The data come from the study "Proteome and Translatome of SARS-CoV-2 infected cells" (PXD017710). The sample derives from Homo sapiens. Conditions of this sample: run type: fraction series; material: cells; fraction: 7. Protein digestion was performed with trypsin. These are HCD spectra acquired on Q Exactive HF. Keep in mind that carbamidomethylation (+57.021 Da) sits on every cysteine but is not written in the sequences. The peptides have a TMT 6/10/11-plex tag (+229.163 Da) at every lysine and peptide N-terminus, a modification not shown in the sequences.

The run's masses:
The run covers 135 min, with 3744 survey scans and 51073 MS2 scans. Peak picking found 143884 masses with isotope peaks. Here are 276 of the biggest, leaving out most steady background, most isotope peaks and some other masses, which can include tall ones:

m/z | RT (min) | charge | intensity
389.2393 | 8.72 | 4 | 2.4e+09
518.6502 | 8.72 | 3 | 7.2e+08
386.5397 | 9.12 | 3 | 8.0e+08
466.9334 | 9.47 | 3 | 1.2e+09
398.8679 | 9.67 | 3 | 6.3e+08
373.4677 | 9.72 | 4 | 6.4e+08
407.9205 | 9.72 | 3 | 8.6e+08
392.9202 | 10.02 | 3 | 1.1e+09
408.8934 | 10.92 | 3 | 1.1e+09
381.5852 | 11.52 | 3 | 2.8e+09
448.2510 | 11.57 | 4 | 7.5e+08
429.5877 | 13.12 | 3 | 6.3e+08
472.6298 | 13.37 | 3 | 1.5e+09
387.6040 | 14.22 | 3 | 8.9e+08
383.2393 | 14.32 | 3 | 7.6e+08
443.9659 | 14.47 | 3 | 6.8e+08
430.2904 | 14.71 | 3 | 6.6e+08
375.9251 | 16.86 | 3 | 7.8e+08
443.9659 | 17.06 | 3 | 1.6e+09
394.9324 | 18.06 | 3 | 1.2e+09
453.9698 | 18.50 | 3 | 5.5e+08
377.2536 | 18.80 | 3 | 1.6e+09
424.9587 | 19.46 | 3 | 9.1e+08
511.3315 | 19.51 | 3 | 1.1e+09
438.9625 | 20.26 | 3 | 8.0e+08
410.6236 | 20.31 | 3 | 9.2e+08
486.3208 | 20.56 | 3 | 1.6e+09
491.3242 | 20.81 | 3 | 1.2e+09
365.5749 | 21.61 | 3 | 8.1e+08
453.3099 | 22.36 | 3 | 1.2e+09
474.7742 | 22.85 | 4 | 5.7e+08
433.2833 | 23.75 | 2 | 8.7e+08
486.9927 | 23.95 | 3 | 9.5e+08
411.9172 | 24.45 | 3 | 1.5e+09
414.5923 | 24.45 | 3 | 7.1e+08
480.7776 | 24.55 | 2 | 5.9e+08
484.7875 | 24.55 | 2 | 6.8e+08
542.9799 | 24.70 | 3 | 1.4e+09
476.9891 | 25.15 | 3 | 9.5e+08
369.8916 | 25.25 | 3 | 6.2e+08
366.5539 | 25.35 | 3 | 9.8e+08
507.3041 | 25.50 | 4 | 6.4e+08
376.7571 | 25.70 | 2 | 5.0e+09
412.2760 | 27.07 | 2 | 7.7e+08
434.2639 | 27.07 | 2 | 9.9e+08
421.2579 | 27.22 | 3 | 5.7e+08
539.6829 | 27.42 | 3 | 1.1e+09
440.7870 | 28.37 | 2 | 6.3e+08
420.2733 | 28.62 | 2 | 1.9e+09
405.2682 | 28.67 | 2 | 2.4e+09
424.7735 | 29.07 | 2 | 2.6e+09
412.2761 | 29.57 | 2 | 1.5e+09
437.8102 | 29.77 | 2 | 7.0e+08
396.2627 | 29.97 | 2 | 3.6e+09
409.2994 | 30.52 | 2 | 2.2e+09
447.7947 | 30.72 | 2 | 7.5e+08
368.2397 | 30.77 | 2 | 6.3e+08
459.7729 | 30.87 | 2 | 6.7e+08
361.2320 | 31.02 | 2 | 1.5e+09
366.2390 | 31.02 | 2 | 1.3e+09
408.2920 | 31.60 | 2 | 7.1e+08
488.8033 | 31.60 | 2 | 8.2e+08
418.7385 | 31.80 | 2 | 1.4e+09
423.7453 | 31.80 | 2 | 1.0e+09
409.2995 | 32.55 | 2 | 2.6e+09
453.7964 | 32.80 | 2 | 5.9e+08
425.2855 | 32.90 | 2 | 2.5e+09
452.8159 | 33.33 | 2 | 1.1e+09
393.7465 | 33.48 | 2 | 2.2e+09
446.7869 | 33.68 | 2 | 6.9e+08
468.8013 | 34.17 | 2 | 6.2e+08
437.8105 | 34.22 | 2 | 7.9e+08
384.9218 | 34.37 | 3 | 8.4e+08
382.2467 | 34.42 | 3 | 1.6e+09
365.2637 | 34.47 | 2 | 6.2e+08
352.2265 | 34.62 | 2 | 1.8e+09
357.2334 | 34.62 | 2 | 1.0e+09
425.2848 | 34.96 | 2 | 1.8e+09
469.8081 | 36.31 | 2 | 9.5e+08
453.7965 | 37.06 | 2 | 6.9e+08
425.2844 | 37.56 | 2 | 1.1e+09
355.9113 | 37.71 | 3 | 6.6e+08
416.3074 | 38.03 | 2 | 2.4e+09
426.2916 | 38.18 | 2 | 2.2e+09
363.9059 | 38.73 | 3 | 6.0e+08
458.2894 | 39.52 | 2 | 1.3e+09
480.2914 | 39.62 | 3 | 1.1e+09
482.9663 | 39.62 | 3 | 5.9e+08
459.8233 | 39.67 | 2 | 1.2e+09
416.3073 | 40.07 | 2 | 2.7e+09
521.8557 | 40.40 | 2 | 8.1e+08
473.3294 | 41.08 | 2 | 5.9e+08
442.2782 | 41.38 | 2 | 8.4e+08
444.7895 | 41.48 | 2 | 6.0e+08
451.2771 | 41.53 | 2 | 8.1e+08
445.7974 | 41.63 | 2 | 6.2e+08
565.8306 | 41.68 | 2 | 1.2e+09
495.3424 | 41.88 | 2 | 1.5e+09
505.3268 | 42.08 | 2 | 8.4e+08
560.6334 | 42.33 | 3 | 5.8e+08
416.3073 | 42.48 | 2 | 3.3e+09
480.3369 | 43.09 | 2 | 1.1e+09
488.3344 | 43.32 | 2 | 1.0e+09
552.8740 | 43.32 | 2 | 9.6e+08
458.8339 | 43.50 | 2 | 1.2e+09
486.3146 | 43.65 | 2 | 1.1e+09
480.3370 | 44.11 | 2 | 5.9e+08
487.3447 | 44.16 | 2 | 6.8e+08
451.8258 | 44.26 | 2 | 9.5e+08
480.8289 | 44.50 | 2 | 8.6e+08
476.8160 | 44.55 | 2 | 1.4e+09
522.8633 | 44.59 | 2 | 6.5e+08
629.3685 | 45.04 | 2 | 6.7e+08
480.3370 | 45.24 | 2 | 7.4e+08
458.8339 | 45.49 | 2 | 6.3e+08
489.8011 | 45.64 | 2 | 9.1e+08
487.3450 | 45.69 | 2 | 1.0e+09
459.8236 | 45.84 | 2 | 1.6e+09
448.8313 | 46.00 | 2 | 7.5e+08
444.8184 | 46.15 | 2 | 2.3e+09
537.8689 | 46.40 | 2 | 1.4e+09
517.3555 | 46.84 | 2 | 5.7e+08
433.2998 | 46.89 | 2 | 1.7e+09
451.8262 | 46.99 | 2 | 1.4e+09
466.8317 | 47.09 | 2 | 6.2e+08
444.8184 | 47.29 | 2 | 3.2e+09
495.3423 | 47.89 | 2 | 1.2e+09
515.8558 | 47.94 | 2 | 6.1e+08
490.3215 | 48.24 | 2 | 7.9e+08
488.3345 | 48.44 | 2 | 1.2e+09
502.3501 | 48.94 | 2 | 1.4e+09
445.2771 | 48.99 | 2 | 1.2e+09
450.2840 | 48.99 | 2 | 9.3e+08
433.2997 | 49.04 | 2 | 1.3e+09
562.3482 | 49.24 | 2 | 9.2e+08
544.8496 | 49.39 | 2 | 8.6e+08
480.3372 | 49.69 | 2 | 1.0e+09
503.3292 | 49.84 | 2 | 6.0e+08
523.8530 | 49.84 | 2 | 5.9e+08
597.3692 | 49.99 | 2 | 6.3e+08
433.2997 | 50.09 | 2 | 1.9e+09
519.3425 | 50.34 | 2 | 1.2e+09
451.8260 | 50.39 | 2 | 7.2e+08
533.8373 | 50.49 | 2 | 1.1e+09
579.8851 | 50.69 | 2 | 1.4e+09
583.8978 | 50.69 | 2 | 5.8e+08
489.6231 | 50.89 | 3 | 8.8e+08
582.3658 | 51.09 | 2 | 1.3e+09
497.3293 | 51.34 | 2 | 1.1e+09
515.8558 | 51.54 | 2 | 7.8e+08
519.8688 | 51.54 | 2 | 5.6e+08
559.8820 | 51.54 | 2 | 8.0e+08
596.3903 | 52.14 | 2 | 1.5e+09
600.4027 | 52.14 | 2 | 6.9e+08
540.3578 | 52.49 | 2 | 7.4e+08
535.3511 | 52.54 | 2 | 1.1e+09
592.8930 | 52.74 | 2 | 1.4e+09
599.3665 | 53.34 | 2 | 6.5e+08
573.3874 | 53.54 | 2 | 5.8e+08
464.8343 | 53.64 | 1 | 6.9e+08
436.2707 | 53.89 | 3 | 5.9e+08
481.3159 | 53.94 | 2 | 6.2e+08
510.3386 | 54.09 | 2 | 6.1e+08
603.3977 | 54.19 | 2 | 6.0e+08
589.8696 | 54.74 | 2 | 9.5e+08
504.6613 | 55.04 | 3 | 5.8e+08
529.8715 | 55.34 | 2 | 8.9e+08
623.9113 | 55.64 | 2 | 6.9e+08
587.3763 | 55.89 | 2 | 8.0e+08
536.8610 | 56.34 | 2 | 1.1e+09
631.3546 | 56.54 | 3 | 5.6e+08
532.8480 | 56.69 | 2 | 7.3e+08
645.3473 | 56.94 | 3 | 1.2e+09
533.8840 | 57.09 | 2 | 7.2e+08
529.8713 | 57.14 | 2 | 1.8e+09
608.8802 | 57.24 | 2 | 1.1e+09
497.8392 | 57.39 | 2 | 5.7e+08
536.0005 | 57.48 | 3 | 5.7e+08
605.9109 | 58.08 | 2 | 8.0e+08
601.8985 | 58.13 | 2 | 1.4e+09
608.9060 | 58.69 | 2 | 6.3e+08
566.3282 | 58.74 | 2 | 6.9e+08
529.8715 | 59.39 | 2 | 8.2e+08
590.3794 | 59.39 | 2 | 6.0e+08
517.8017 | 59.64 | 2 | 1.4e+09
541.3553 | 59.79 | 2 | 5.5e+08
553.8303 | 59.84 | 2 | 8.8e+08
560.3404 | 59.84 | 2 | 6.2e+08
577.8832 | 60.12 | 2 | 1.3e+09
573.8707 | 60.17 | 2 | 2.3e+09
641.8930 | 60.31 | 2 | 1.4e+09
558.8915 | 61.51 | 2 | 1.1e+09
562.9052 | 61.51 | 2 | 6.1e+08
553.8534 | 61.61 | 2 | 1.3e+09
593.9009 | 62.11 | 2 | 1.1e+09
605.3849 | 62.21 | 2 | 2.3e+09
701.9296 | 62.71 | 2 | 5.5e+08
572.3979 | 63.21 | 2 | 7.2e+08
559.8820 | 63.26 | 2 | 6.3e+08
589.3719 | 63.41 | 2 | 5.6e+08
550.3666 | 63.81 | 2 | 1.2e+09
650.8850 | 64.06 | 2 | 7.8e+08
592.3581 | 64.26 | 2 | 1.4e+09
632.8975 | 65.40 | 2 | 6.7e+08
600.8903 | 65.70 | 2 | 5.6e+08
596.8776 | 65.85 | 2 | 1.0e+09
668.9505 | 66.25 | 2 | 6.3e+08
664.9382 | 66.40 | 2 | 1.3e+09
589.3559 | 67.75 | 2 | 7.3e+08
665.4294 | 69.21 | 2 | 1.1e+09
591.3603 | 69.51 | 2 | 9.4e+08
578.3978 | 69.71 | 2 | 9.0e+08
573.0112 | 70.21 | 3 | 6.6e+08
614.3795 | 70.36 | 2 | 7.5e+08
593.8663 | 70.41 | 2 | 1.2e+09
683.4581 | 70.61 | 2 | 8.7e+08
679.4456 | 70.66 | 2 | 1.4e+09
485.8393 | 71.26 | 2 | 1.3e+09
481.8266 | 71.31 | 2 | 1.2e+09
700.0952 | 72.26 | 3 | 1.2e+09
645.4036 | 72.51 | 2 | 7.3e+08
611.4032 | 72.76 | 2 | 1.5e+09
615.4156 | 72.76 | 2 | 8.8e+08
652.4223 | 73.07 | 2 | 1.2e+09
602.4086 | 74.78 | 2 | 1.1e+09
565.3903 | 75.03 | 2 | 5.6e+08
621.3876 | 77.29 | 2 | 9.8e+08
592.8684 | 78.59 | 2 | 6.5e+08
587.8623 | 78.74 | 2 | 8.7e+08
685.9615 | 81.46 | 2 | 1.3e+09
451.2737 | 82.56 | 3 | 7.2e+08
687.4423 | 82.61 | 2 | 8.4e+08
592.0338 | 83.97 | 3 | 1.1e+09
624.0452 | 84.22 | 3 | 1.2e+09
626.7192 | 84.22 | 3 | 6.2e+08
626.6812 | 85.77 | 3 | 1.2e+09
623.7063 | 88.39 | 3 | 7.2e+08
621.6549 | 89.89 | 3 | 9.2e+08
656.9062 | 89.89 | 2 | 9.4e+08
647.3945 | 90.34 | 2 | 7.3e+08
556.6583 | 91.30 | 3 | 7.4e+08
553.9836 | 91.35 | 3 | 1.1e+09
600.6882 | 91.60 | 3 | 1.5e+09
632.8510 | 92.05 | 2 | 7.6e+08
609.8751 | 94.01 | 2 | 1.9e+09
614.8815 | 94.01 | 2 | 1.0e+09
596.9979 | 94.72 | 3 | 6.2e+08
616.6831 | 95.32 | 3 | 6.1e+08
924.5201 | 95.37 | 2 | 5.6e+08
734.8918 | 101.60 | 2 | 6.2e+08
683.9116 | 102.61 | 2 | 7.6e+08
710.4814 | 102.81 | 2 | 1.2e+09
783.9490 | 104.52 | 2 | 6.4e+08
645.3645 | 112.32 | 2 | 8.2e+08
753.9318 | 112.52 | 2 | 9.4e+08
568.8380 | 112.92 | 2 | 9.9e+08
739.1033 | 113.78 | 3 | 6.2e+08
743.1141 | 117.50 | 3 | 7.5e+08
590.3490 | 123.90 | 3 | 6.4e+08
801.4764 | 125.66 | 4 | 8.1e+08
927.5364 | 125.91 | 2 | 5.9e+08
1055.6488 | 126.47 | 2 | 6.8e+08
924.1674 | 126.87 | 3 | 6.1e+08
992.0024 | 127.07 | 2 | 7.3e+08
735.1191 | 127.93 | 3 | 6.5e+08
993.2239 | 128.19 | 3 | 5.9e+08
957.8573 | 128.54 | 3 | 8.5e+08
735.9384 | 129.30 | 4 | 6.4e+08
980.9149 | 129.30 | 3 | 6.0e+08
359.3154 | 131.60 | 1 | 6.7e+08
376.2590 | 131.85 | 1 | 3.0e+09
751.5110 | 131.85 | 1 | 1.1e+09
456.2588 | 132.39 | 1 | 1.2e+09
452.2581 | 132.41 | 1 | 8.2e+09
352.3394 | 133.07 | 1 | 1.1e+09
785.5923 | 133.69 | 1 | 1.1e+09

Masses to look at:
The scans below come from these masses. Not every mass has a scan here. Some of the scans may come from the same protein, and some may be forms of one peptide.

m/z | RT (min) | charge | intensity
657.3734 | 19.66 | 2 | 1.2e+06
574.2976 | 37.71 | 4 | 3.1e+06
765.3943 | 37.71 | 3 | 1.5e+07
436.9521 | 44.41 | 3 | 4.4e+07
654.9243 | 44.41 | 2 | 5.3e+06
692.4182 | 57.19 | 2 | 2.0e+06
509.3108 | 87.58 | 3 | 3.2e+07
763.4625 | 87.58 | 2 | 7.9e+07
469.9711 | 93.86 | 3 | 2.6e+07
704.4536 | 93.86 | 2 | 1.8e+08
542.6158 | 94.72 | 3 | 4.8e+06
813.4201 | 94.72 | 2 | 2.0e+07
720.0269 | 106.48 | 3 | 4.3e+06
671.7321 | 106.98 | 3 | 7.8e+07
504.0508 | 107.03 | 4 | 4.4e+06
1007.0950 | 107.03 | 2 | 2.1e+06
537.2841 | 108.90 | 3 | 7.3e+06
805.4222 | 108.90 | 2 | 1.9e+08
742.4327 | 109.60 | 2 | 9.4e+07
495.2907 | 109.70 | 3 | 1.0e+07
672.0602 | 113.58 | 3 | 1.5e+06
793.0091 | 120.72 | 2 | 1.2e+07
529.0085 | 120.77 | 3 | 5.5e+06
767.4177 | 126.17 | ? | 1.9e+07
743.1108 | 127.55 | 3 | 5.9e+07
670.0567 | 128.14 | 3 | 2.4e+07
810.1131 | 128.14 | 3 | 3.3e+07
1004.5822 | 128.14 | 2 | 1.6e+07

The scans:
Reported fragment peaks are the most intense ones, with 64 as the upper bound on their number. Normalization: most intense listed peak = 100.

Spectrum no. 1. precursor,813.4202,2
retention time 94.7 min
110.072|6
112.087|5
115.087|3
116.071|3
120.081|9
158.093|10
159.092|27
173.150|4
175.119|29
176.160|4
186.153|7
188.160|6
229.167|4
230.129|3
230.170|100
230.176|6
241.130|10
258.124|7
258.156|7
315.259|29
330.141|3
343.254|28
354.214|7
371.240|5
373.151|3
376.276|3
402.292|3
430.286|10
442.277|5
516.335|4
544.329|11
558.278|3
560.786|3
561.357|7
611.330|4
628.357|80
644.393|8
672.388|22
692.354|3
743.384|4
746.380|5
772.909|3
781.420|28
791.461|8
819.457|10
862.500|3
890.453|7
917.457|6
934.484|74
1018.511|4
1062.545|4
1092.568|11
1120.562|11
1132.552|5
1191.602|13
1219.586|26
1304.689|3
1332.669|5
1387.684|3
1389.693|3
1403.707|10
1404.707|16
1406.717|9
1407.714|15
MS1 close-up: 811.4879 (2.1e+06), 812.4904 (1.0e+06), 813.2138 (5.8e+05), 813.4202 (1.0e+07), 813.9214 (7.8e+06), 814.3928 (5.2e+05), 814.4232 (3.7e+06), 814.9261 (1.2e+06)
Candidate sequences:
1. ISNQFDWALM[+15.9949]R: near certain
Protein: Leucine-rich PPR motif-containing protein, mitochondrial (LRPPRC, P42704)
Labelled peaks:
  112.087 Imm-R-17
  120.081 Imm-F
  158.093 y1-17
  159.092 Imm-W
  175.119 y1
  230.170 tag ion
  258.156 y2-64
  315.259 a1
  330.141 int. SNQ
  343.254 b1
  371.240 y3-64
  373.151 int. DWA
  402.292 a2
  430.286 b2
  442.277 y4-64
  516.335 a3
  544.329 b3
  628.357 y5-64
  644.393 a4
  672.388 b4
  692.354 y5
  743.384 y6-64
  781.420 prec-64^2
  791.461 a5
  819.457 b5
  890.453 y7-64
  917.457 b6-17
  934.484 b6
  1018.511 y8-64
  1092.568 a7
  1120.562 b7
  1132.552 y9-64
  1191.602 b8
  1219.586 y10-64
  1304.689 b9

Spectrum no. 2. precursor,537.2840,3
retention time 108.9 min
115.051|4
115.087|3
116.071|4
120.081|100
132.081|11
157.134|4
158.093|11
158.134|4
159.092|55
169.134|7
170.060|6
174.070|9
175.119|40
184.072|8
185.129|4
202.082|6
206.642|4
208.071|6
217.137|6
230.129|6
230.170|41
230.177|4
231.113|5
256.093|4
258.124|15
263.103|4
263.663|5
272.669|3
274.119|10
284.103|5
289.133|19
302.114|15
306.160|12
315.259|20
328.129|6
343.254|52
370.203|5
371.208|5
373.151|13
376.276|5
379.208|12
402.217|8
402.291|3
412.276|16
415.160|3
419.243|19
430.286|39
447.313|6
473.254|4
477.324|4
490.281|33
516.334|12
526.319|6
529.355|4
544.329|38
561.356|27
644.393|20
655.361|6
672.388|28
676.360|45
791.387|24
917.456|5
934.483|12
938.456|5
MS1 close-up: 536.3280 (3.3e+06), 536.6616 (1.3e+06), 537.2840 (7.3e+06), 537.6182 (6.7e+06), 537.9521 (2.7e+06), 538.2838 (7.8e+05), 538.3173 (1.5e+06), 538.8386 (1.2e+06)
Against scan 1, this peptide measures about 16.00 Da lighter. Shared peaks include that scan's b1, b2, b3, b4, b6 and y1. Shifted by that mass: scan 1's y5 to 676.360.
Candidate sequences:
1. ISNQFDWALMR: near certain
Protein: Leucine-rich PPR motif-containing protein, mitochondrial (LRPPRC, P42704)
Labelled peaks:
  120.081 Imm-F
  157.134 int. AL-28
  158.093 y1-17
  159.092 Imm-W
  175.119 y1
  184.072 int. SN-18
  185.129 int. AL
  202.082 int. SN
  230.129 int. WA-28
  230.170 tag ion
  258.124 int. WA
  263.103 int. FD
  274.119 int. DW-28
  289.133 y2-17
  302.114 int. DW
  306.160 y2
  315.259 a1
  343.254 b1
  371.208 int. WAL
  373.151 int. DWA
  402.217 y3-17
  402.291 a2
  412.276 b2-18
  419.243 y3
  430.286 b2
  473.254 y4-17
  490.281 y4
  516.334 a3
  526.319 b3-18
  544.329 b3
  644.393 a4
  655.361 b4-17
  672.388 b4
  676.360 y5
  791.387 y6
  917.456 b6-17
  934.483 b6
  938.456 y7

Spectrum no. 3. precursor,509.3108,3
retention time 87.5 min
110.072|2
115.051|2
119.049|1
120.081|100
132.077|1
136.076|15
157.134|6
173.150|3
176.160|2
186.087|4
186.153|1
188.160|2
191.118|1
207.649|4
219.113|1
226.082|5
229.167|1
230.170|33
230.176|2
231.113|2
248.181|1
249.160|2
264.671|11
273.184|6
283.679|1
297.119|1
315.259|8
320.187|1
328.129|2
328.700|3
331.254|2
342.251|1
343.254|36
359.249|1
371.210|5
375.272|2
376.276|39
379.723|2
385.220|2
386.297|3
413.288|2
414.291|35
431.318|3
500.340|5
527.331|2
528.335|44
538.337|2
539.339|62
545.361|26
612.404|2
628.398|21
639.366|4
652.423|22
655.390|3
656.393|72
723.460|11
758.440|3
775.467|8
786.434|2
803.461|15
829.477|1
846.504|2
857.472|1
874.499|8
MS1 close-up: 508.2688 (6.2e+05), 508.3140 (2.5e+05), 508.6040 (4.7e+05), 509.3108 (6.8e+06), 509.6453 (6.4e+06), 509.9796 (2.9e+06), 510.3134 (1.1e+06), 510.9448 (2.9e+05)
Candidate sequences:
1. LANQFAIYK: near certain
Protein: Leucine-rich PPR motif-containing protein, mitochondrial (LRPPRC, P42704)
Labelled peaks:
  120.081 Imm-F
  136.076 Imm-Y
  186.087 int. AN
  191.118 int. FA-28
  219.113 int. FA
  230.170 tag ion
  315.259 a1
  343.254 b1
  359.249 y1-17
  376.276 y1
  386.297 a2
  414.291 b2
  500.340 a3
  528.335 b3
  539.339 y2
  628.398 a4
  639.366 b4-17
  652.423 y3
  656.393 b4
  723.460 y4
  775.467 a5
  786.434 b5-17
  803.461 b5
  846.504 a6
  857.472 b6-17
  874.499 b6

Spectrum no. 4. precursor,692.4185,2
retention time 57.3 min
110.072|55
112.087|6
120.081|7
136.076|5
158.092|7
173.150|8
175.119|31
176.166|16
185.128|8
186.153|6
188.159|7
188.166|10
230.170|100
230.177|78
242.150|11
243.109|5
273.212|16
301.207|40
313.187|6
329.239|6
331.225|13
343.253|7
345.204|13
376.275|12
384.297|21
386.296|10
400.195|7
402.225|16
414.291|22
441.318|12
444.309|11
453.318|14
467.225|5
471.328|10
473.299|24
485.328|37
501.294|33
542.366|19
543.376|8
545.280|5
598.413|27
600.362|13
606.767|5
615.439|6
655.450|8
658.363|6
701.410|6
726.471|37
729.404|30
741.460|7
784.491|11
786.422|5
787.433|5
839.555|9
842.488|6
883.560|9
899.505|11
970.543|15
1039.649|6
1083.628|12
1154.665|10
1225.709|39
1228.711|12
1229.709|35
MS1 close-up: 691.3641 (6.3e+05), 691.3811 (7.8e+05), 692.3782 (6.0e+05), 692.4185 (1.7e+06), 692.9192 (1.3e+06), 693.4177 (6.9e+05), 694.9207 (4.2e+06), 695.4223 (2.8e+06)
Candidate sequences:
1. ALALQLQNQR: near certain
Protein: Sentrin-specific protease 1 (SENP1, Q9P0U3)
Labelled peaks:
  112.087 Imm-R-17
  158.092 y1-17
  175.119 y1
  230.170 tag ion
  273.212 a1
  301.207 b1
  313.187 int. ALQ
  386.296 a2
  400.195 y3-17
  414.291 b2
  485.328 b3
  545.280 y4
  598.413 b4
  658.363 y5
  726.471 b5
  786.422 y6
  839.555 b6
  899.505 y7
  970.543 y8
  1083.628 y9

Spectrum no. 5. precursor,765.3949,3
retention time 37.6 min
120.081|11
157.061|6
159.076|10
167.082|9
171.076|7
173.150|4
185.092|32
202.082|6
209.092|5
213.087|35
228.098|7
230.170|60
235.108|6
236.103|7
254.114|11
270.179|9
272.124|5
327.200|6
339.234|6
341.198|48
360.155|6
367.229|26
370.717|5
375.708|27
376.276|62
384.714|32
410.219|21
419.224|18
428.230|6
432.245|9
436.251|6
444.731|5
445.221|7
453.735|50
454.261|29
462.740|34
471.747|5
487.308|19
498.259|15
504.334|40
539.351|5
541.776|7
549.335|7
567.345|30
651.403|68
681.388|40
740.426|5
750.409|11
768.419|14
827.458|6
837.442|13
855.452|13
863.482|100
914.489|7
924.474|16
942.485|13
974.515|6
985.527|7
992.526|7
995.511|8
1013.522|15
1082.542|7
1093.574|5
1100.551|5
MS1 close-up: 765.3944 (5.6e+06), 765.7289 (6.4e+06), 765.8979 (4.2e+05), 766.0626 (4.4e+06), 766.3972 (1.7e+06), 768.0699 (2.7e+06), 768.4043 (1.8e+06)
Candidate sequences:
1. HSLNSSSASTTEPDFQK: near certain
Protein: Leucine-rich PPR motif-containing protein, mitochondrial (LRPPRC, P42704)
Labelled peaks:
  120.081 Imm-F
  159.076 int. SA
  185.092 int. PD-28
  202.082 int. NS
  213.087 int. PD
  230.170 tag ion
  339.234 a1
  341.198 b4^2
  360.155 int. PDF
  367.229 b1
  375.708 b5-18^2
  376.276 y1
  384.714 b5^2
  419.224 b6-18^2
  428.230 b6^2
  432.245 y5^2
  436.251 b2-18
  454.261 b2
  462.740 b7-18^2
  471.747 b7^2
  487.308 y2-17
  498.259 b8-18^2
  504.334 y2
  539.351 a3
  541.776 b9-18^2
  549.335 b3-18
  567.345 b3
  651.403 y3
  681.388 b4
  740.426 a5
  750.409 b5-18
  768.419 b5
  827.458 a6
  837.442 b6-18
  855.452 b6
  863.482 y5
  914.489 a7
  924.474 b7-18
  942.485 b7
  974.515 y6-18
  985.527 a8
  992.526 y6
  995.511 b8-18
  1013.522 b8
  1082.542 b9-18
  1093.574 y7
  1100.551 b9

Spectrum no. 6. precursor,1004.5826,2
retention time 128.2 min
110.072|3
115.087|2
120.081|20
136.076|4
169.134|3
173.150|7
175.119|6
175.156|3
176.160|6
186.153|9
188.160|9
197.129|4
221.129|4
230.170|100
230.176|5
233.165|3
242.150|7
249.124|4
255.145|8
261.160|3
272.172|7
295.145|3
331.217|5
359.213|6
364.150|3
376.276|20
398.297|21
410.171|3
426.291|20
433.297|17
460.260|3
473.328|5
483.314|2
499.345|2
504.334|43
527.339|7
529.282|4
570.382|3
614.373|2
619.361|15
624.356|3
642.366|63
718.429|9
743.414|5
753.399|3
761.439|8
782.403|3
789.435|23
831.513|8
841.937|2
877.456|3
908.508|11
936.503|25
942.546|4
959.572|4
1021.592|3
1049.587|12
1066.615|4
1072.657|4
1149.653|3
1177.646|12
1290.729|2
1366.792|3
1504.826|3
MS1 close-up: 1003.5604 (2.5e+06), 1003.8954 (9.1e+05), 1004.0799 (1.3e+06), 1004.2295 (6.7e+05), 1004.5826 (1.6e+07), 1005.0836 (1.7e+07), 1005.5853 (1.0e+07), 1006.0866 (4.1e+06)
Candidate sequences:
1. PVTDFFLQLVDAGK: near certain
Protein: Leucine-rich PPR motif-containing protein, mitochondrial (LRPPRC, P42704)
Labelled peaks:
  120.081 Imm-F
  230.170 tag ion
  233.165 int. FL-28
  242.150 int. LQ
  261.160 int. FL
  295.145 int. FF
  364.150 int. TDF
  376.276 y1
  398.297 a2
  410.171 int. DFF
  426.291 b2
  433.297 y2
  499.345 a3
  504.334 y3
  527.339 b3
  614.373 a4
  619.361 y4
  624.356 b4-18
  642.366 b4
  718.429 y5
  761.439 a5
  789.435 b5
  831.513 y6
  908.508 a6
  936.503 b6
  942.546 y7-17
  959.572 y7
  1021.592 a7
  1049.587 b7
  1072.657 y8
  1149.653 a8
  1177.646 b8
  1290.729 b9
  1366.792 y10
  1504.826 b11

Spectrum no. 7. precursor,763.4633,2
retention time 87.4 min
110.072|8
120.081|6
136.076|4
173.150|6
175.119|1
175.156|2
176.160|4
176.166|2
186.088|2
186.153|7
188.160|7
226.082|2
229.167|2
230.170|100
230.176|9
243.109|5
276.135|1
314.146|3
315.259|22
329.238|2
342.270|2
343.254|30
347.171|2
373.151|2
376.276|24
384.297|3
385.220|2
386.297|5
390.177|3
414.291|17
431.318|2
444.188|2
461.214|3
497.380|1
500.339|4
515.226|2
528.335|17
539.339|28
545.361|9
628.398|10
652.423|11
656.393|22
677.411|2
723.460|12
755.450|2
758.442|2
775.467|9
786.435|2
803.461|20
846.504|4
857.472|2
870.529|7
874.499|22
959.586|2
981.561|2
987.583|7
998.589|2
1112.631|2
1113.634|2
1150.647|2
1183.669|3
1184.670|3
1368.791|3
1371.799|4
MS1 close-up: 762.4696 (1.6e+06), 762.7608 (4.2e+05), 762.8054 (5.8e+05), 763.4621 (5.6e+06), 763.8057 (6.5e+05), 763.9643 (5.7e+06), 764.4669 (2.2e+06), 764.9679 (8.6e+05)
The same neutral mass as scan 3, in a different charge state and at about the same time. The peaks in common include that scan's b3, b4, b5, b6, y1, y2, y3 and y4.
Candidate sequences:
1. LANQFAIYK: near certain
Protein: Leucine-rich PPR motif-containing protein, mitochondrial (LRPPRC, P42704)
Labelled peaks:
  120.081 Imm-F
  136.076 Imm-Y
  186.088 int. AN
  230.170 tag ion
  243.109 int. NQ
  276.135 int. QF
  314.146 int. ANQ
  315.259 a1
  343.254 b1
  347.171 int. QFA
  376.276 y1
  386.297 a2
  390.177 int. NQF
  414.291 b2
  461.214 int. ANQF
  500.339 a3
  528.335 b3
  539.339 y2
  628.398 a4
  652.423 y3
  656.393 b4
  723.460 y4
  775.467 a5
  786.435 b5-17
  803.461 b5
  846.504 a6
  857.472 b6-17
  870.529 y5
  874.499 b6
  959.586 a7
  981.561 y6-17
  987.583 b7
  998.589 y6
  1112.631 y7
  1113.634 y7 isotope
  1150.647 b8
  1183.669 y8
  1184.670 y8 isotope

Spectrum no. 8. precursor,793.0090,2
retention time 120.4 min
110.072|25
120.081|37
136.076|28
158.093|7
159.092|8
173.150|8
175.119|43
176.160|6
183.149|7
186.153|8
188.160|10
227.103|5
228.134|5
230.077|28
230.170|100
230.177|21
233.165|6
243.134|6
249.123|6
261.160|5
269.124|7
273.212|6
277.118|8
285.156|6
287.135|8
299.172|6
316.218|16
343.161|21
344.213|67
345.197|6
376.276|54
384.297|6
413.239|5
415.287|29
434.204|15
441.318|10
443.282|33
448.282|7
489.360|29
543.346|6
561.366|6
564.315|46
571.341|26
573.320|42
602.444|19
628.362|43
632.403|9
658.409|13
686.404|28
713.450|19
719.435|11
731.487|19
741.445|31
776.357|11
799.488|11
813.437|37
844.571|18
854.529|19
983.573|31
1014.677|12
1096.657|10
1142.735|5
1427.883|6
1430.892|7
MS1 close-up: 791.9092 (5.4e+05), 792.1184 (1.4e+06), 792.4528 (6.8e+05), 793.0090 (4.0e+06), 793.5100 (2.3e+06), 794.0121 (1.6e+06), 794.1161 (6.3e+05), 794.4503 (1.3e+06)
Candidate sequences:
1. NVQGIIEILK: near certain
Protein: Leucine-rich PPR motif-containing protein, mitochondrial (LRPPRC, P42704)
Labelled peaks:
  230.170 tag ion
  285.156 int. VQG
  299.172 int. QGI
  316.218 a1
  344.213 b1
  376.276 y1
  413.239 int. GIIE
  415.287 a2
  443.282 b2
  489.360 y2
  543.346 a3
  571.341 b3
  602.444 y3
  628.362 b4
  713.450 a5
  731.487 y4
  741.445 b5
  844.571 y5
  854.529 b6
  983.573 b7
  1014.677 y7
  1096.657 b8
  1142.735 y8

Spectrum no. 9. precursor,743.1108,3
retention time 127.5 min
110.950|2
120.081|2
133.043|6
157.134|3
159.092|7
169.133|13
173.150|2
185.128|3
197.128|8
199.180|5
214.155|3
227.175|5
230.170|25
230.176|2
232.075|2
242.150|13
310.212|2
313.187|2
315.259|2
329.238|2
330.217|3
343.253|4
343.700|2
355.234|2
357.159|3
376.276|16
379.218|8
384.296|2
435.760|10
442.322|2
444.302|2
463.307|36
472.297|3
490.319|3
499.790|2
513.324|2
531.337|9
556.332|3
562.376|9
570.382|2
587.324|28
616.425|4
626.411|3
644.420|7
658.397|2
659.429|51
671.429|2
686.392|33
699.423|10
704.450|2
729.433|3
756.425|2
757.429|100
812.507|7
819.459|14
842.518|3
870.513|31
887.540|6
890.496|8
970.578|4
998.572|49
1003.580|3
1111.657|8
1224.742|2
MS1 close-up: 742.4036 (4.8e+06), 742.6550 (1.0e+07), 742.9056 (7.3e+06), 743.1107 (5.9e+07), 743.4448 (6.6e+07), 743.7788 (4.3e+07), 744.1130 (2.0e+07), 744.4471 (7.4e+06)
Candidate sequences:
1. LEDVALQILLACPVSK: near certain
Protein: Leucine-rich PPR motif-containing protein, mitochondrial (LRPPRC, P42704)
Labelled peaks:
  133.043 Imm-C(cam)
  157.134 int. AL-28
  169.133 int. PV-28
  185.128 int. AL
  197.128 int. PV
  199.180 int. IL-28
  214.155 int. LQ-28
  227.175 int. IL
  230.170 tag ion
  232.075 int. AC
  242.150 int. LQ
  313.187 int. ALQ
  315.259 a1
  330.217 y4^2
  343.253 b1
  355.234 int. LQI
  357.159 int. CPV
  376.276 y1
  444.302 a2
  463.307 y2
  472.297 b2
  562.376 y3
  587.324 b3
  658.397 a4
  659.429 y4
  686.392 b4
  729.433 a5
  757.429 b5
  819.459 y5
  842.518 a6
  870.513 b6
  890.496 y6
  970.578 a7
  998.572 b7
  1003.580 y7
  1111.657 b8
  1224.742 b9

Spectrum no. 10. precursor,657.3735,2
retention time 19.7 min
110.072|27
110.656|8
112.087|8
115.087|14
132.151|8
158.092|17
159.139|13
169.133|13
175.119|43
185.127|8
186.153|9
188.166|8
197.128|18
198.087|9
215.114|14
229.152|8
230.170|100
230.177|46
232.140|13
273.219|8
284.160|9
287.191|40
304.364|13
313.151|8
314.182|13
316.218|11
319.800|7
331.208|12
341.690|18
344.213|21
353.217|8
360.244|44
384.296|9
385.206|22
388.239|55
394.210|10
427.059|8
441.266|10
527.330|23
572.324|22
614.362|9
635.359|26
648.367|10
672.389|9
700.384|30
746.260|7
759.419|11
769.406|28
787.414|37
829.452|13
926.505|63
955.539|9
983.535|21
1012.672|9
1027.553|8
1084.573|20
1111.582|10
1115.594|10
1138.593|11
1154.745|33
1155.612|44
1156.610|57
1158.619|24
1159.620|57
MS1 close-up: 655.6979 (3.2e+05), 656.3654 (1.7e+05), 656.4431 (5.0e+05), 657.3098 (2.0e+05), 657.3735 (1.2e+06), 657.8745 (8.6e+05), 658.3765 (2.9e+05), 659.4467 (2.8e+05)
Candidate sequences:
1. GTPSQSPVVGR: near certain
Protein: Arf-GAP domain and FG repeat-containing protein 1 (AGFG1, P52594)
Labelled peaks:
  112.087 Imm-R-17
  158.092 y1-17
  175.119 y1
  215.114 y2-17
  230.170 tag ion
  232.140 y2
  284.160 int. SPV
  287.191 b1
  313.151 int. PSQ
  314.182 y3-17
  331.208 y3
  353.217 int. PVVG
  360.244 a2
  388.239 b2
  527.330 y5
  572.324 b4
  614.362 y6
  648.367 prec-18^2
  672.389 a5
  700.384 b5
  759.419 a6
  769.406 b6-18
  787.414 b6
  829.452 y8
  926.505 y9
  955.539 a8
  983.535 b8
  1027.553 y10

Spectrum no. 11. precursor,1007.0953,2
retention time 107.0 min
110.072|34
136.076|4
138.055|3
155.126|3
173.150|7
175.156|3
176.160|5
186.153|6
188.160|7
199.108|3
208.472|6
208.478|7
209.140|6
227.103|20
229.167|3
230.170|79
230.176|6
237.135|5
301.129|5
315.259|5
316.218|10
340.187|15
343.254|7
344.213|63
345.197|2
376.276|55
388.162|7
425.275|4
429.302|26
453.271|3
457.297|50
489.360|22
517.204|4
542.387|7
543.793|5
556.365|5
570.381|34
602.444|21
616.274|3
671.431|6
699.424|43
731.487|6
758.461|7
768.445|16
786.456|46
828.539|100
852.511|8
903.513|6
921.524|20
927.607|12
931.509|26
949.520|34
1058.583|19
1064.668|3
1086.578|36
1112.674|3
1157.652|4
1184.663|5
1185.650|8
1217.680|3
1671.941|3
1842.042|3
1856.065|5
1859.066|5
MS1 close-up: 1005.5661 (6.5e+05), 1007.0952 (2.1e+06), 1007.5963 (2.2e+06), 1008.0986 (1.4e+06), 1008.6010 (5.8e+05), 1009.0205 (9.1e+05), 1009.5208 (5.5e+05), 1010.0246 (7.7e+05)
Candidate sequences:
1. NLLESYHVPELIK: near certain
Protein: Leucine-rich PPR motif-containing protein, mitochondrial (LRPPRC, P42704)
Labelled peaks:
  110.072 Imm-H
  136.076 Imm-Y
  199.108 int. PE-28
  209.140 int. HV-28
  227.103 int. PE
  230.170 tag ion
  237.135 int. HV
  301.129 int. YH
  316.218 a1
  340.187 int. PEL
  344.213 b1
  376.276 y1
  388.162 int. SYH
  429.302 a2
  453.271 int. PELI
  457.297 b2
  489.360 y2
  517.204 int. ESYH
  542.387 a3
  543.793 b7^2
  570.381 b3
  602.444 y3
  671.431 a4
  699.424 b4
  731.487 y4
  758.461 a5
  768.445 b5-18
  786.456 b5
  828.539 y5
  921.524 a6
  927.607 y6
  931.509 b6-18
  949.520 b6
  1058.583 a7
  1064.668 y7
  1086.578 b7
  1157.652 a8
  1185.650 b8

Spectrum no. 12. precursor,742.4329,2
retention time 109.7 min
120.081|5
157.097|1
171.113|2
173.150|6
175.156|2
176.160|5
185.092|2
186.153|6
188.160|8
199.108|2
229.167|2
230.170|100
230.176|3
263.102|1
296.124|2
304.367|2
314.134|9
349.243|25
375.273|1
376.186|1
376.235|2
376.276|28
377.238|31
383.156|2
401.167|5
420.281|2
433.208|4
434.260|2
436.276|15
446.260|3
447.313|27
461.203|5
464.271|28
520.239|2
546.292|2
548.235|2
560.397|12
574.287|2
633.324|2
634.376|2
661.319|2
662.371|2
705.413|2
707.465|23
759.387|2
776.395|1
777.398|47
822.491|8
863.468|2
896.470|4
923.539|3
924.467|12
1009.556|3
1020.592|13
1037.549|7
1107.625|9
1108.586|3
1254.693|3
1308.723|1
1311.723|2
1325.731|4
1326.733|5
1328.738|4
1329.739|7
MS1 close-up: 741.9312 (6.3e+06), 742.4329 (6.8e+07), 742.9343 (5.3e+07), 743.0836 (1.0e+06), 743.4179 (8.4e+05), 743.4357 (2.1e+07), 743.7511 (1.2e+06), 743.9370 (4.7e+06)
Candidate sequences:
1. FSPTDFLAK: near certain
Protein: Leucine-rich PPR motif-containing protein, mitochondrial (LRPPRC, P42704)
Labelled peaks:
  120.081 Imm-F
  157.097 int. SP-28
  171.113 int. PT-28
  185.092 int. SP
  199.108 int. PT
  230.170 tag ion
  263.102 int. DF
  296.124 int. PTD-18
  314.134 int. PTD
  349.243 a1
  376.186 int. DFL
  376.276 y1
  377.238 b1
  401.167 int. SPTD
  436.276 a2
  446.260 b2-18
  447.313 y2
  461.203 int. PTDF
  464.271 b2
  560.397 y3
  574.287 int. PTDFL
  634.376 a4
  662.371 b4
  707.465 y4
  759.387 b5-18
  777.398 b5
  822.491 y5
  896.470 a6
  923.539 y6
  924.467 b6
  1009.556 a7
  1020.592 y7
  1037.549 b7
  1107.625 y8
  1108.586 b8

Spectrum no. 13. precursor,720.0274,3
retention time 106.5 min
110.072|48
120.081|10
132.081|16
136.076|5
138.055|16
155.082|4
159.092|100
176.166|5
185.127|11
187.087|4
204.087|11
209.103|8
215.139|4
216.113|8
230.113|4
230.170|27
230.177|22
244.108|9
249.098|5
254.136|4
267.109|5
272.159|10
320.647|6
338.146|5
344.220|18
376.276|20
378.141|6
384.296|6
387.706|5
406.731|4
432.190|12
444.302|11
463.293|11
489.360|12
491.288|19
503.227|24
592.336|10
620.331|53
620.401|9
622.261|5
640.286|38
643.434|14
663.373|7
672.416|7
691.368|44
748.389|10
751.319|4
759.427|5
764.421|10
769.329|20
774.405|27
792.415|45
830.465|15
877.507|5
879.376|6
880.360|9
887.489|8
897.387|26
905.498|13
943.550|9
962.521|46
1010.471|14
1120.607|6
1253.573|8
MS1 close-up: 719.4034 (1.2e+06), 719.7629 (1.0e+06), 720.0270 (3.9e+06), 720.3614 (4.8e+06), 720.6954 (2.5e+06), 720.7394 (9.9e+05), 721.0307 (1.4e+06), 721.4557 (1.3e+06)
Candidate sequences: none found

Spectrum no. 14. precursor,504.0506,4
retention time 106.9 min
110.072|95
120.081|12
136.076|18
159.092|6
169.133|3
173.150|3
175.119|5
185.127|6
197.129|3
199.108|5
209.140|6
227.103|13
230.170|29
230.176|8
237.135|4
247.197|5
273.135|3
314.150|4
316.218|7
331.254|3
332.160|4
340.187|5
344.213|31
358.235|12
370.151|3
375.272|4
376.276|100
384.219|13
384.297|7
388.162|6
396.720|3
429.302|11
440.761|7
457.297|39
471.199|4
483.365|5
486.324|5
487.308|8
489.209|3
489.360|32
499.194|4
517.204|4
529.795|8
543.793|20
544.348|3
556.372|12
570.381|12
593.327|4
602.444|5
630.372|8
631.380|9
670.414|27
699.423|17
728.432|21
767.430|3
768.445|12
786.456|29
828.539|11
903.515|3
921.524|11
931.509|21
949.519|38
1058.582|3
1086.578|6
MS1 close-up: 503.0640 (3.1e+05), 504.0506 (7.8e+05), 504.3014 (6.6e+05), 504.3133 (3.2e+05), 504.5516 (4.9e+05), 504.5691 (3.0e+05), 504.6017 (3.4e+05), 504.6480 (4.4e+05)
The same neutral mass as scan 11, in a different charge state and at about the same time. Shared peaks include scan 11's b5, b6, b7, b7^2, y1, y2, y3 and y5.
Candidate sequences:
1. NLLESYHVPELIK: near certain
Protein: Leucine-rich PPR motif-containing protein, mitochondrial (LRPPRC, P42704)
Labelled peaks:
  110.072 Imm-H
  136.076 Imm-Y
  169.133 int. VP-28
  197.129 int. VP
  199.108 int. PE-28
  209.140 int. HV-28
  227.103 int. PE
  230.170 tag ion
  237.135 int. HV
  316.218 a1
  340.187 int. PEL
  344.213 b1
  370.151 int. SYH-18
  376.276 y1
  388.162 int. SYH
  429.302 a2
  457.297 b2
  489.360 y2
  517.204 int. ESYH
  543.793 b7^2
  570.381 b3
  593.327 b8^2
  602.444 y3
  699.423 b4
  768.445 b5-18
  786.456 b5
  828.539 y5
  921.524 a6
  931.509 b6-18
  949.519 b6
  1058.582 a7
  1086.578 b7

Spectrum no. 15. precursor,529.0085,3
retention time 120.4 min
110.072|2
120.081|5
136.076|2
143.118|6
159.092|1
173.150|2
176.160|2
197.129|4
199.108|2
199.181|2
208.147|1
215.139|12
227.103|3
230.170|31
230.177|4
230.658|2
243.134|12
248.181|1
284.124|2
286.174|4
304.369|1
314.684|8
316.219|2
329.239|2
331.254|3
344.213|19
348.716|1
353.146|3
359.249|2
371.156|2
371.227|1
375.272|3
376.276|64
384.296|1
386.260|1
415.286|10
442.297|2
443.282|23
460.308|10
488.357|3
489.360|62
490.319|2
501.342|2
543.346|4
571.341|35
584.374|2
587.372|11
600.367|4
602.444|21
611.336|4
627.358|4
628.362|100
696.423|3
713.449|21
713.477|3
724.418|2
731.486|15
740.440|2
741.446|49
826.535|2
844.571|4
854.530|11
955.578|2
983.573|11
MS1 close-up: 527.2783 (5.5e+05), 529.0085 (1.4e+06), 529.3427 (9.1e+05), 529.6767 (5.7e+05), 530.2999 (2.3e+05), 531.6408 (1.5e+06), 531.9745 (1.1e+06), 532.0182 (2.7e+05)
The same neutral mass as scan 8, at another charge and at about the same time. The peaks in common include that scan's b5, b6, b7, y1, y2, y3, y4 and y5.
Candidate sequences:
1. NVQGIIEILK: near certain
Protein: Leucine-rich PPR motif-containing protein, mitochondrial (LRPPRC, P42704)
Labelled peaks:
  215.139 int. IE-28
  230.170 tag ion
  243.134 int. IE
  316.219 a1
  344.213 b1
  359.249 y1-17
  376.276 y1
  415.286 a2
  443.282 b2
  489.360 y2
  543.346 a3
  571.341 b3
  600.367 a4
  602.444 y3
  611.336 b4-17
  628.362 b4
  713.449 a5
  713.477 y4-18
  724.418 b5-17
  731.486 y4
  741.446 b5
  826.535 a6
  844.571 y5
  854.530 b6
  955.578 a7
  983.573 b7

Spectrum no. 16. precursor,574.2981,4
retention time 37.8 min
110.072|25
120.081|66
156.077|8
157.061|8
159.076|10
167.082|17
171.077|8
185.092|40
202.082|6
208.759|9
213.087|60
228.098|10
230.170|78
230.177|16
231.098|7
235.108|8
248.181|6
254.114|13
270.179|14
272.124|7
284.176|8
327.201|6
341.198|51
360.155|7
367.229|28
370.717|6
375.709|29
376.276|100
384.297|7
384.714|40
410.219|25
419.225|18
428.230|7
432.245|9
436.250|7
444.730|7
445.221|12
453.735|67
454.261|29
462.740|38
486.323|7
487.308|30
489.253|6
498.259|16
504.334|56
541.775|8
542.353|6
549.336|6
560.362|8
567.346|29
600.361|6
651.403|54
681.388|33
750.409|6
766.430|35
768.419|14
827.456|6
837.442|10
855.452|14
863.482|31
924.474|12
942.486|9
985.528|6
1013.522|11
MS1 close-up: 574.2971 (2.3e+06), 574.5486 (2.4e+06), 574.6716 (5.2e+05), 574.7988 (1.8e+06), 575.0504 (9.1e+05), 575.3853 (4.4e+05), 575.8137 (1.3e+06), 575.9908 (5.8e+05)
The same neutral mass as scan 5, at another charge and at about the same time. The peaks in common include that scan's b6^2, b7, b8, y1, y2, y3, y5 and y5^2.
Candidate sequences:
1. HSLNSSSASTTEPDFQK: near certain
Protein: Leucine-rich PPR motif-containing protein, mitochondrial (LRPPRC, P42704)
Labelled peaks:
  110.072 Imm-H
  120.081 Imm-F
  159.076 int. SA
  185.092 int. PD-28
  202.082 int. NS
  213.087 int. PD
  230.170 tag ion
  231.098 int. TE
  284.176 b3^2
  341.198 b4^2
  360.155 int. PDF
  367.229 b1
  375.709 b5-18^2
  376.276 y1
  384.714 b5^2
  419.225 b6-18^2
  428.230 b6^2
  432.245 y5^2
  436.250 b2-18
  454.261 b2
  462.740 b7-18^2
  486.323 y2-18
  487.308 y2-17
  498.259 b8-18^2
  504.334 y2
  541.775 b9-18^2
  549.336 b3-18
  567.346 b3
  651.403 y3
  681.388 b4
  750.409 b5-18
  766.430 y4
  768.419 b5
  827.456 a6
  837.442 b6-18
  855.452 b6
  863.482 y5
  924.474 b7-18
  942.486 b7
  985.528 a8
  1013.522 b8

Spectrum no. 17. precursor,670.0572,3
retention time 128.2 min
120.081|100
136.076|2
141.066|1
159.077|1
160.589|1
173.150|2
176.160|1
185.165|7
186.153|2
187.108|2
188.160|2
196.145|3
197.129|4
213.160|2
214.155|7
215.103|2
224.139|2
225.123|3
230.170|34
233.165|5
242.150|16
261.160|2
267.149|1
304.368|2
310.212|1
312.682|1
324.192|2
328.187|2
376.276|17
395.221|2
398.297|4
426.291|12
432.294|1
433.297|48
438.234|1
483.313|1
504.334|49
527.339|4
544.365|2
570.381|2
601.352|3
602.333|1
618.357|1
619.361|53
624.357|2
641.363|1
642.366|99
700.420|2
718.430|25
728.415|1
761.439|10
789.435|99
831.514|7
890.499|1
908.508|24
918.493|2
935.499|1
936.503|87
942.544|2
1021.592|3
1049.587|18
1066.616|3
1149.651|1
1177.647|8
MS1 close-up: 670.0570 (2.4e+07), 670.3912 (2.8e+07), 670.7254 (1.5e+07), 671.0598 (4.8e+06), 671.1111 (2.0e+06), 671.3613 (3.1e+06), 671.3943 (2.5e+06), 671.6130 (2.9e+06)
The same neutral mass as scan 6, at another charge and at about the same time. The peaks in common include scan 6's b7, b8, y1, y2, y3, y4, y5 and y6.
Candidate sequences:
1. PVTDFFLQLVDAGK: near certain
Protein: Leucine-rich PPR motif-containing protein, mitochondrial (LRPPRC, P42704)
Labelled peaks:
  120.081 Imm-F
  185.165 int. LV-28
  187.108 int. VD-28
  213.160 int. LV
  214.155 int. LQ-28
  215.103 int. VD
  230.170 tag ion
  233.165 int. FL-28
  242.150 int. LQ
  261.160 int. FL
  328.187 int. LVD
  376.276 y1
  398.297 a2
  426.291 b2
  433.297 y2
  504.334 y3
  527.339 b3
  601.352 y4-18
  602.333 y4-17
  619.361 y4
  624.357 b4-18
  642.366 b4
  700.420 y5-18
  718.430 y5
  761.439 a5
  789.435 b5
  831.514 y6
  908.508 a6
  918.493 b6-18
  936.503 b6
  942.544 y7-17
  1021.592 a7
  1049.587 b7
  1149.651 a8
  1177.647 b8

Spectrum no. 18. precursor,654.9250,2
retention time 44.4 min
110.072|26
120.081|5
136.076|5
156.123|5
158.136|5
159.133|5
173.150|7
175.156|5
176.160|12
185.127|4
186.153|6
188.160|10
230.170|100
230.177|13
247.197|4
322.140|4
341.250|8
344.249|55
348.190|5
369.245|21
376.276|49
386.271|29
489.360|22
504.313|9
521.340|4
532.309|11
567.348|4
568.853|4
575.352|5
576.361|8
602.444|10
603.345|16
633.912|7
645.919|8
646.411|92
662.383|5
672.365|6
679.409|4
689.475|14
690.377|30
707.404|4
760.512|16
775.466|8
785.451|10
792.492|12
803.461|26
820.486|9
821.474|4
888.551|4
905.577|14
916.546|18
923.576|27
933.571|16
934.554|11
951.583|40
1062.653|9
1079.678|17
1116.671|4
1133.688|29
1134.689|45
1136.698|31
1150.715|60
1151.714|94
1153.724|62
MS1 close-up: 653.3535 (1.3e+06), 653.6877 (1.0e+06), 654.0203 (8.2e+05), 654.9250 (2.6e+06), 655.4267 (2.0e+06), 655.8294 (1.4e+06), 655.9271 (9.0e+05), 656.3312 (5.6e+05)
Candidate sequences:
1. RYASLLK: near certain
Protein: Leucine-rich PPR motif-containing protein, mitochondrial (LRPPRC, P42704)
Labelled peaks:
  136.076 Imm-Y
  230.170 tag ion
  322.140 int. YAS
  376.276 y1
  386.271 b1
  489.360 y2
  521.340 a2
  532.309 b2-17
  602.444 y3
  603.345 b3-17
  645.919 prec-18^2
  646.411 prec-17^2
  679.409 a4
  689.475 y4
  690.377 b4-17
  707.404 b4
  760.512 y5
  792.492 a5
  803.461 b5-17
  820.486 b5
  905.577 a6
  916.546 b6-17
  923.576 y6
  933.571 b6

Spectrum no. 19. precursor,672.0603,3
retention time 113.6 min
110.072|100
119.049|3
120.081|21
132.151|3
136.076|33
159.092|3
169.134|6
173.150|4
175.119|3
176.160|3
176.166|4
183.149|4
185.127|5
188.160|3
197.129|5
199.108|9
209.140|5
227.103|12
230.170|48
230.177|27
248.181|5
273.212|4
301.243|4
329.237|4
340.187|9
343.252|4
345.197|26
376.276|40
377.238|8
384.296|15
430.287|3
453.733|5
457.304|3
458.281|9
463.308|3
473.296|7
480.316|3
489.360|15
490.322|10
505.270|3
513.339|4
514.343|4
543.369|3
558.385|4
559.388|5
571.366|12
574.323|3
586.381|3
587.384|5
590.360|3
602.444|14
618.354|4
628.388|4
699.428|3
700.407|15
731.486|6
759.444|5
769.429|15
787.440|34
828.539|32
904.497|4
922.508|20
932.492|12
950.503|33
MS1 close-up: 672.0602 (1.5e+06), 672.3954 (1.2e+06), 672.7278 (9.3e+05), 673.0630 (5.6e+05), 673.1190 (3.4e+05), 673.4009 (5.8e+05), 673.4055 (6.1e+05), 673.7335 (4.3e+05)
Compared with scan 11, this peptide measures about 0.98 Da heavier. Recurring here: scan 11's y1, y2, y3, y4 and y5. Shifted by that mass: scan 11's b1 to 345.197, b2 to 458.281, b3 to 571.366, b4 to 700.407, b5 to 787.440.
Candidate sequences:
1. N[+0.9840]LLESYHVPELIK: near certain
Protein: Leucine-rich PPR motif-containing protein, mitochondrial (LRPPRC, P42704)
Labelled peaks:
  110.072 Imm-H
  136.076 Imm-Y
  169.134 int. VP-28
  197.129 int. VP
  199.108 int. PE-28
  227.103 int. PE
  230.170 tag ion
  340.187 int. PEL
  345.197 b1
  376.276 y1
  430.287 a2
  458.281 b2
  489.360 y2
  543.369 a3
  571.366 b3
  602.444 y3
  700.407 b4
  731.486 y4
  759.444 a5
  769.429 b5-18
  787.440 b5
  828.539 y5
  922.508 a6
  932.492 b6-18
  950.503 b6

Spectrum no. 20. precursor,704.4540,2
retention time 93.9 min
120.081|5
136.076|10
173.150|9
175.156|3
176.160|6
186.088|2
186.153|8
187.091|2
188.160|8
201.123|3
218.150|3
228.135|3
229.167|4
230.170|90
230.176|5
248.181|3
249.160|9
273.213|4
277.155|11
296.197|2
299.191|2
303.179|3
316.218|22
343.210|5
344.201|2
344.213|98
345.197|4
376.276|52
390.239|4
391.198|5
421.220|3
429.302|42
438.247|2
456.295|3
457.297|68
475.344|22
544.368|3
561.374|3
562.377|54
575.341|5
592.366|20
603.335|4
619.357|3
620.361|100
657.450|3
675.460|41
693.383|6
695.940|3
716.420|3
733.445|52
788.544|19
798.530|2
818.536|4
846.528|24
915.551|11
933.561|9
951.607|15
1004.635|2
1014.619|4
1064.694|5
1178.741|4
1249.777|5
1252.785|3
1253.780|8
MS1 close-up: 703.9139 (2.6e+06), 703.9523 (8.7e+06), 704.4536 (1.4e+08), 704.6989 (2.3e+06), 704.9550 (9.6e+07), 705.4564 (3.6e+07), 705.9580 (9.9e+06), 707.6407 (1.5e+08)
Candidate sequences:
1. NLYIISVK: near certain
Protein: Large ribosomal subunit protein uL14 (RPL23, P62829)
Labelled peaks:
  136.076 Imm-Y
  201.123 int. IS
  230.170 tag ion
  249.160 int. LY-28
  277.155 int. LY
  316.218 a1
  344.213 b1
  376.276 y1
  390.239 int. LYI
  429.302 a2
  457.297 b2
  475.344 y2
  544.368 y3-18
  562.377 y3
  592.366 a3
  603.335 b3-17
  620.361 b3
  657.450 y4-18
  675.460 y4
  695.940 prec-17^2
  716.420 b4-17
  733.445 b4
  788.544 y5
  818.536 a5
  846.528 b5
  915.551 b6-18
  933.561 b6
  951.607 y6
  1014.619 b7-18
  1064.694 y7

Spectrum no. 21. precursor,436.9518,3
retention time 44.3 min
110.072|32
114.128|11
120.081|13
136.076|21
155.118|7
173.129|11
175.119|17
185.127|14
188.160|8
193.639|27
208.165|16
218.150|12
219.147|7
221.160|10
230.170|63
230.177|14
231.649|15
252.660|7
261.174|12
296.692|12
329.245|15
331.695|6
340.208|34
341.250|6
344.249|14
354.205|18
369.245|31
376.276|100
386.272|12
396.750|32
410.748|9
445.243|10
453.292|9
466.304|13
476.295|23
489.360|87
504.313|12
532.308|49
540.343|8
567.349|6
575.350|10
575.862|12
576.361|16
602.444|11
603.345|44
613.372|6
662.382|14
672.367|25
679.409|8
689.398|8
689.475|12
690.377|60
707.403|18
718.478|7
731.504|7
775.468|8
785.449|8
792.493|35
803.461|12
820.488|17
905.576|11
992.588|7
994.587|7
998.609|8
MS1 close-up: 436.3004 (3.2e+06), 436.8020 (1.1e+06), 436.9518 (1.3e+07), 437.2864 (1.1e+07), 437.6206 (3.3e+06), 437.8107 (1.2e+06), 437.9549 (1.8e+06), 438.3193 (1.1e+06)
Same neutral mass as scan 18, in a different charge state and at about the same time. Recurring here: that scan's b1, b4, b5, y1, y2, y3 and y4.
Candidate sequences:
1. RYASLLK: near certain
Protein: Leucine-rich PPR motif-containing protein, mitochondrial (LRPPRC, P42704)
Labelled peaks:
  136.076 Imm-Y
  193.639 b1^2
  230.170 tag ion
  354.205 b4^2
  376.276 y1
  386.272 b1
  410.748 b5^2
  489.360 y2
  532.308 b2-17
  602.444 y3
  603.345 b3-17
  679.409 a4
  689.398 b4-18
  689.475 y4
  690.377 b4-17
  707.403 b4
  792.493 a5
  803.461 b5-17
  820.488 b5

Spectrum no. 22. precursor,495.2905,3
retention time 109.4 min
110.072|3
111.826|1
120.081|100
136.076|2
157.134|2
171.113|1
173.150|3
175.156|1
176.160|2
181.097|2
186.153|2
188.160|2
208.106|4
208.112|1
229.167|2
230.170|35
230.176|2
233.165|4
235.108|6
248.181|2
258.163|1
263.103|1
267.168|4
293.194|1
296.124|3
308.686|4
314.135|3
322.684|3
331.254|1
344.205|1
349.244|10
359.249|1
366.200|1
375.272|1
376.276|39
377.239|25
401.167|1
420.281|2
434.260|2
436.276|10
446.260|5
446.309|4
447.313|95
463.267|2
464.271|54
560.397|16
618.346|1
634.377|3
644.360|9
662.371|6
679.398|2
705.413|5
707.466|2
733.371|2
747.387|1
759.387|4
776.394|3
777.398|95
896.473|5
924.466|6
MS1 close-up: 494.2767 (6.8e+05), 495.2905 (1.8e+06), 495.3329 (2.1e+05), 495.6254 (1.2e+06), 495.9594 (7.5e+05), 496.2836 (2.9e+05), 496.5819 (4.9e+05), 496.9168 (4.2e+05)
Same neutral mass as scan 12, at another charge and at about the same time. Recurring here: that scan's b2, b4, b5, b6, y1, y2, y3 and y4.
Candidate sequences:
1. FSPTDFLAK: near certain
Protein: Leucine-rich PPR motif-containing protein, mitochondrial (LRPPRC, P42704)
Labelled peaks:
  120.081 Imm-F
  230.170 tag ion
  235.108 int. DF-28
  263.103 int. DF
  296.124 int. PTD-18
  314.135 int. PTD
  349.244 a1
  359.249 y1-17
  376.276 y1
  377.239 b1
  401.167 int. SPTD
  436.276 a2
  446.260 b2-18
  447.313 y2
  464.271 b2
  560.397 y3
  634.377 a4
  644.360 b4-18
  662.371 b4
  707.466 y4
  759.387 b5-18
  777.398 b5
  896.473 a6
  924.466 b6

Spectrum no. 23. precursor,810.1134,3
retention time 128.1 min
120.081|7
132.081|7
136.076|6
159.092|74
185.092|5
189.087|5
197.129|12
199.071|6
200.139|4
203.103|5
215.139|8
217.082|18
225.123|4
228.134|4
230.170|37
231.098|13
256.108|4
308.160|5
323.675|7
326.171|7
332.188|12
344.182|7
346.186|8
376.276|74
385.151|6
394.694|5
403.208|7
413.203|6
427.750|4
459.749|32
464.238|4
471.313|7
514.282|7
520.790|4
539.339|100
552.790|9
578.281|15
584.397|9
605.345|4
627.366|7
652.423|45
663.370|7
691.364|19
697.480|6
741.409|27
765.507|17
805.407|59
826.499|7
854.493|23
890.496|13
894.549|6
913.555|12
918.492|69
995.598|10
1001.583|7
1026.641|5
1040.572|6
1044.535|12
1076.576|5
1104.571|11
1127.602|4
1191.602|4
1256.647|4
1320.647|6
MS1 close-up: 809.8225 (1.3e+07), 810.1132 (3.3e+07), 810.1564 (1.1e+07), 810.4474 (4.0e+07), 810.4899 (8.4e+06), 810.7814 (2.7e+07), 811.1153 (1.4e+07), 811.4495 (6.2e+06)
Candidate sequences:
1. SM[+15.9949]NINLWSEITELLYK: near certain
Protein: Leucine-rich PPR motif-containing protein, mitochondrial (LRPPRC, P42704)
Labelled peaks:
  136.076 Imm-Y
  159.092 Imm-W
  189.087 int. SE-28
  197.129 int. IT-18
  199.071 int. SE-18
  200.139 int. NI-28
  203.103 int. TE-28
  215.139 int. IT
  217.082 int. SE
  228.134 int. NI
  230.170 tag ion
  231.098 int. TE
  326.171 int. EIT-18
  344.182 int. EIT
  376.276 y1
  464.238 b2
  514.282 b3-64
  539.339 y2
  578.281 b3
  627.366 b4-64
  652.423 y3
  663.370 a4
  691.364 b4
  741.409 b5-64
  765.507 y4
  805.407 b5
  854.493 b6-64
  890.496 a6
  894.549 y5
  918.492 b6
  995.598 y6
  1040.572 b7-64
  1076.576 a7
  1104.571 b7
  1127.602 b8-64
  1191.602 b8
  1256.647 b9-64
  1320.647 b9

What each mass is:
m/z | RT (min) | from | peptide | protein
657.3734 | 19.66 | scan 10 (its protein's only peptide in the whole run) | GTPSQSPVVGR | AGFG1 (rests on one peptide)
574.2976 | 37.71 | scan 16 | HSLNSSSASTTEPDFQK | LRPPRC
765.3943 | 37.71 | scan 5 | HSLNSSSASTTEPDFQK | LRPPRC
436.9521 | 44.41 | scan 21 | RYASLLK | LRPPRC
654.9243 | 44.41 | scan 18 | RYASLLK | LRPPRC
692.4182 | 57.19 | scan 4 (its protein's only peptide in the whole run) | ALALQLQNQR | SENP1 (rests on one peptide)
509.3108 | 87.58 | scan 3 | LANQFAIYK | LRPPRC
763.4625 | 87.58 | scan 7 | LANQFAIYK | LRPPRC
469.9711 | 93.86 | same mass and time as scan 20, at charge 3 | NLYIISVK | RPL23
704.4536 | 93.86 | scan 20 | NLYIISVK | RPL23
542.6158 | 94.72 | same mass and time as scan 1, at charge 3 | ISNQFDWALM[+15.9949]R | LRPPRC
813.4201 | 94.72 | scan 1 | ISNQFDWALM[+15.9949]R | LRPPRC
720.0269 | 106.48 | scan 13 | unlabelled | -
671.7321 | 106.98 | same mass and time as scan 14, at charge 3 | NLLESYHVPELIK | LRPPRC
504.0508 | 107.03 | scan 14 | NLLESYHVPELIK | LRPPRC
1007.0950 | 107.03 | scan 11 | NLLESYHVPELIK | LRPPRC
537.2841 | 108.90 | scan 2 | ISNQFDWALMR | LRPPRC
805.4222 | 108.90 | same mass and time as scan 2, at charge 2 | ISNQFDWALMR | LRPPRC
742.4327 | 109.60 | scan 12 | FSPTDFLAK | LRPPRC
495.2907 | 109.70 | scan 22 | FSPTDFLAK | LRPPRC
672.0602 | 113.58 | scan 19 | N[+0.9840]LLESYHVPELIK | LRPPRC
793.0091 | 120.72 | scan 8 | NVQGIIEILK | LRPPRC
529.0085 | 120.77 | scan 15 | NVQGIIEILK | LRPPRC
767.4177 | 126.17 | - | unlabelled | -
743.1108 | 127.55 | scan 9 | LEDVALQILLACPVSK | LRPPRC
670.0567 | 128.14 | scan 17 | PVTDFFLQLVDAGK | LRPPRC
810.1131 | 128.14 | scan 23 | SM[+15.9949]NINLWSEITELLYK | LRPPRC
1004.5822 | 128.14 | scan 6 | PVTDFFLQLVDAGK | LRPPRC

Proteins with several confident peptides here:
- Scans 1, 2, 3, 5, 6, 7, 8, 9, 11, 12, 14, 15, 16, 17, 18, 19, 21, 22 and 23: 10 peptides of Leucine-rich PPR motif-containing protein, mitochondrial (LRPPRC, P42704). These scans cover residues 79-89, 179-187, 350-365, 454-463, 551-566, 628-640, 1021-1037, 1244-1266 and 1358-1364 of its 1394 residues.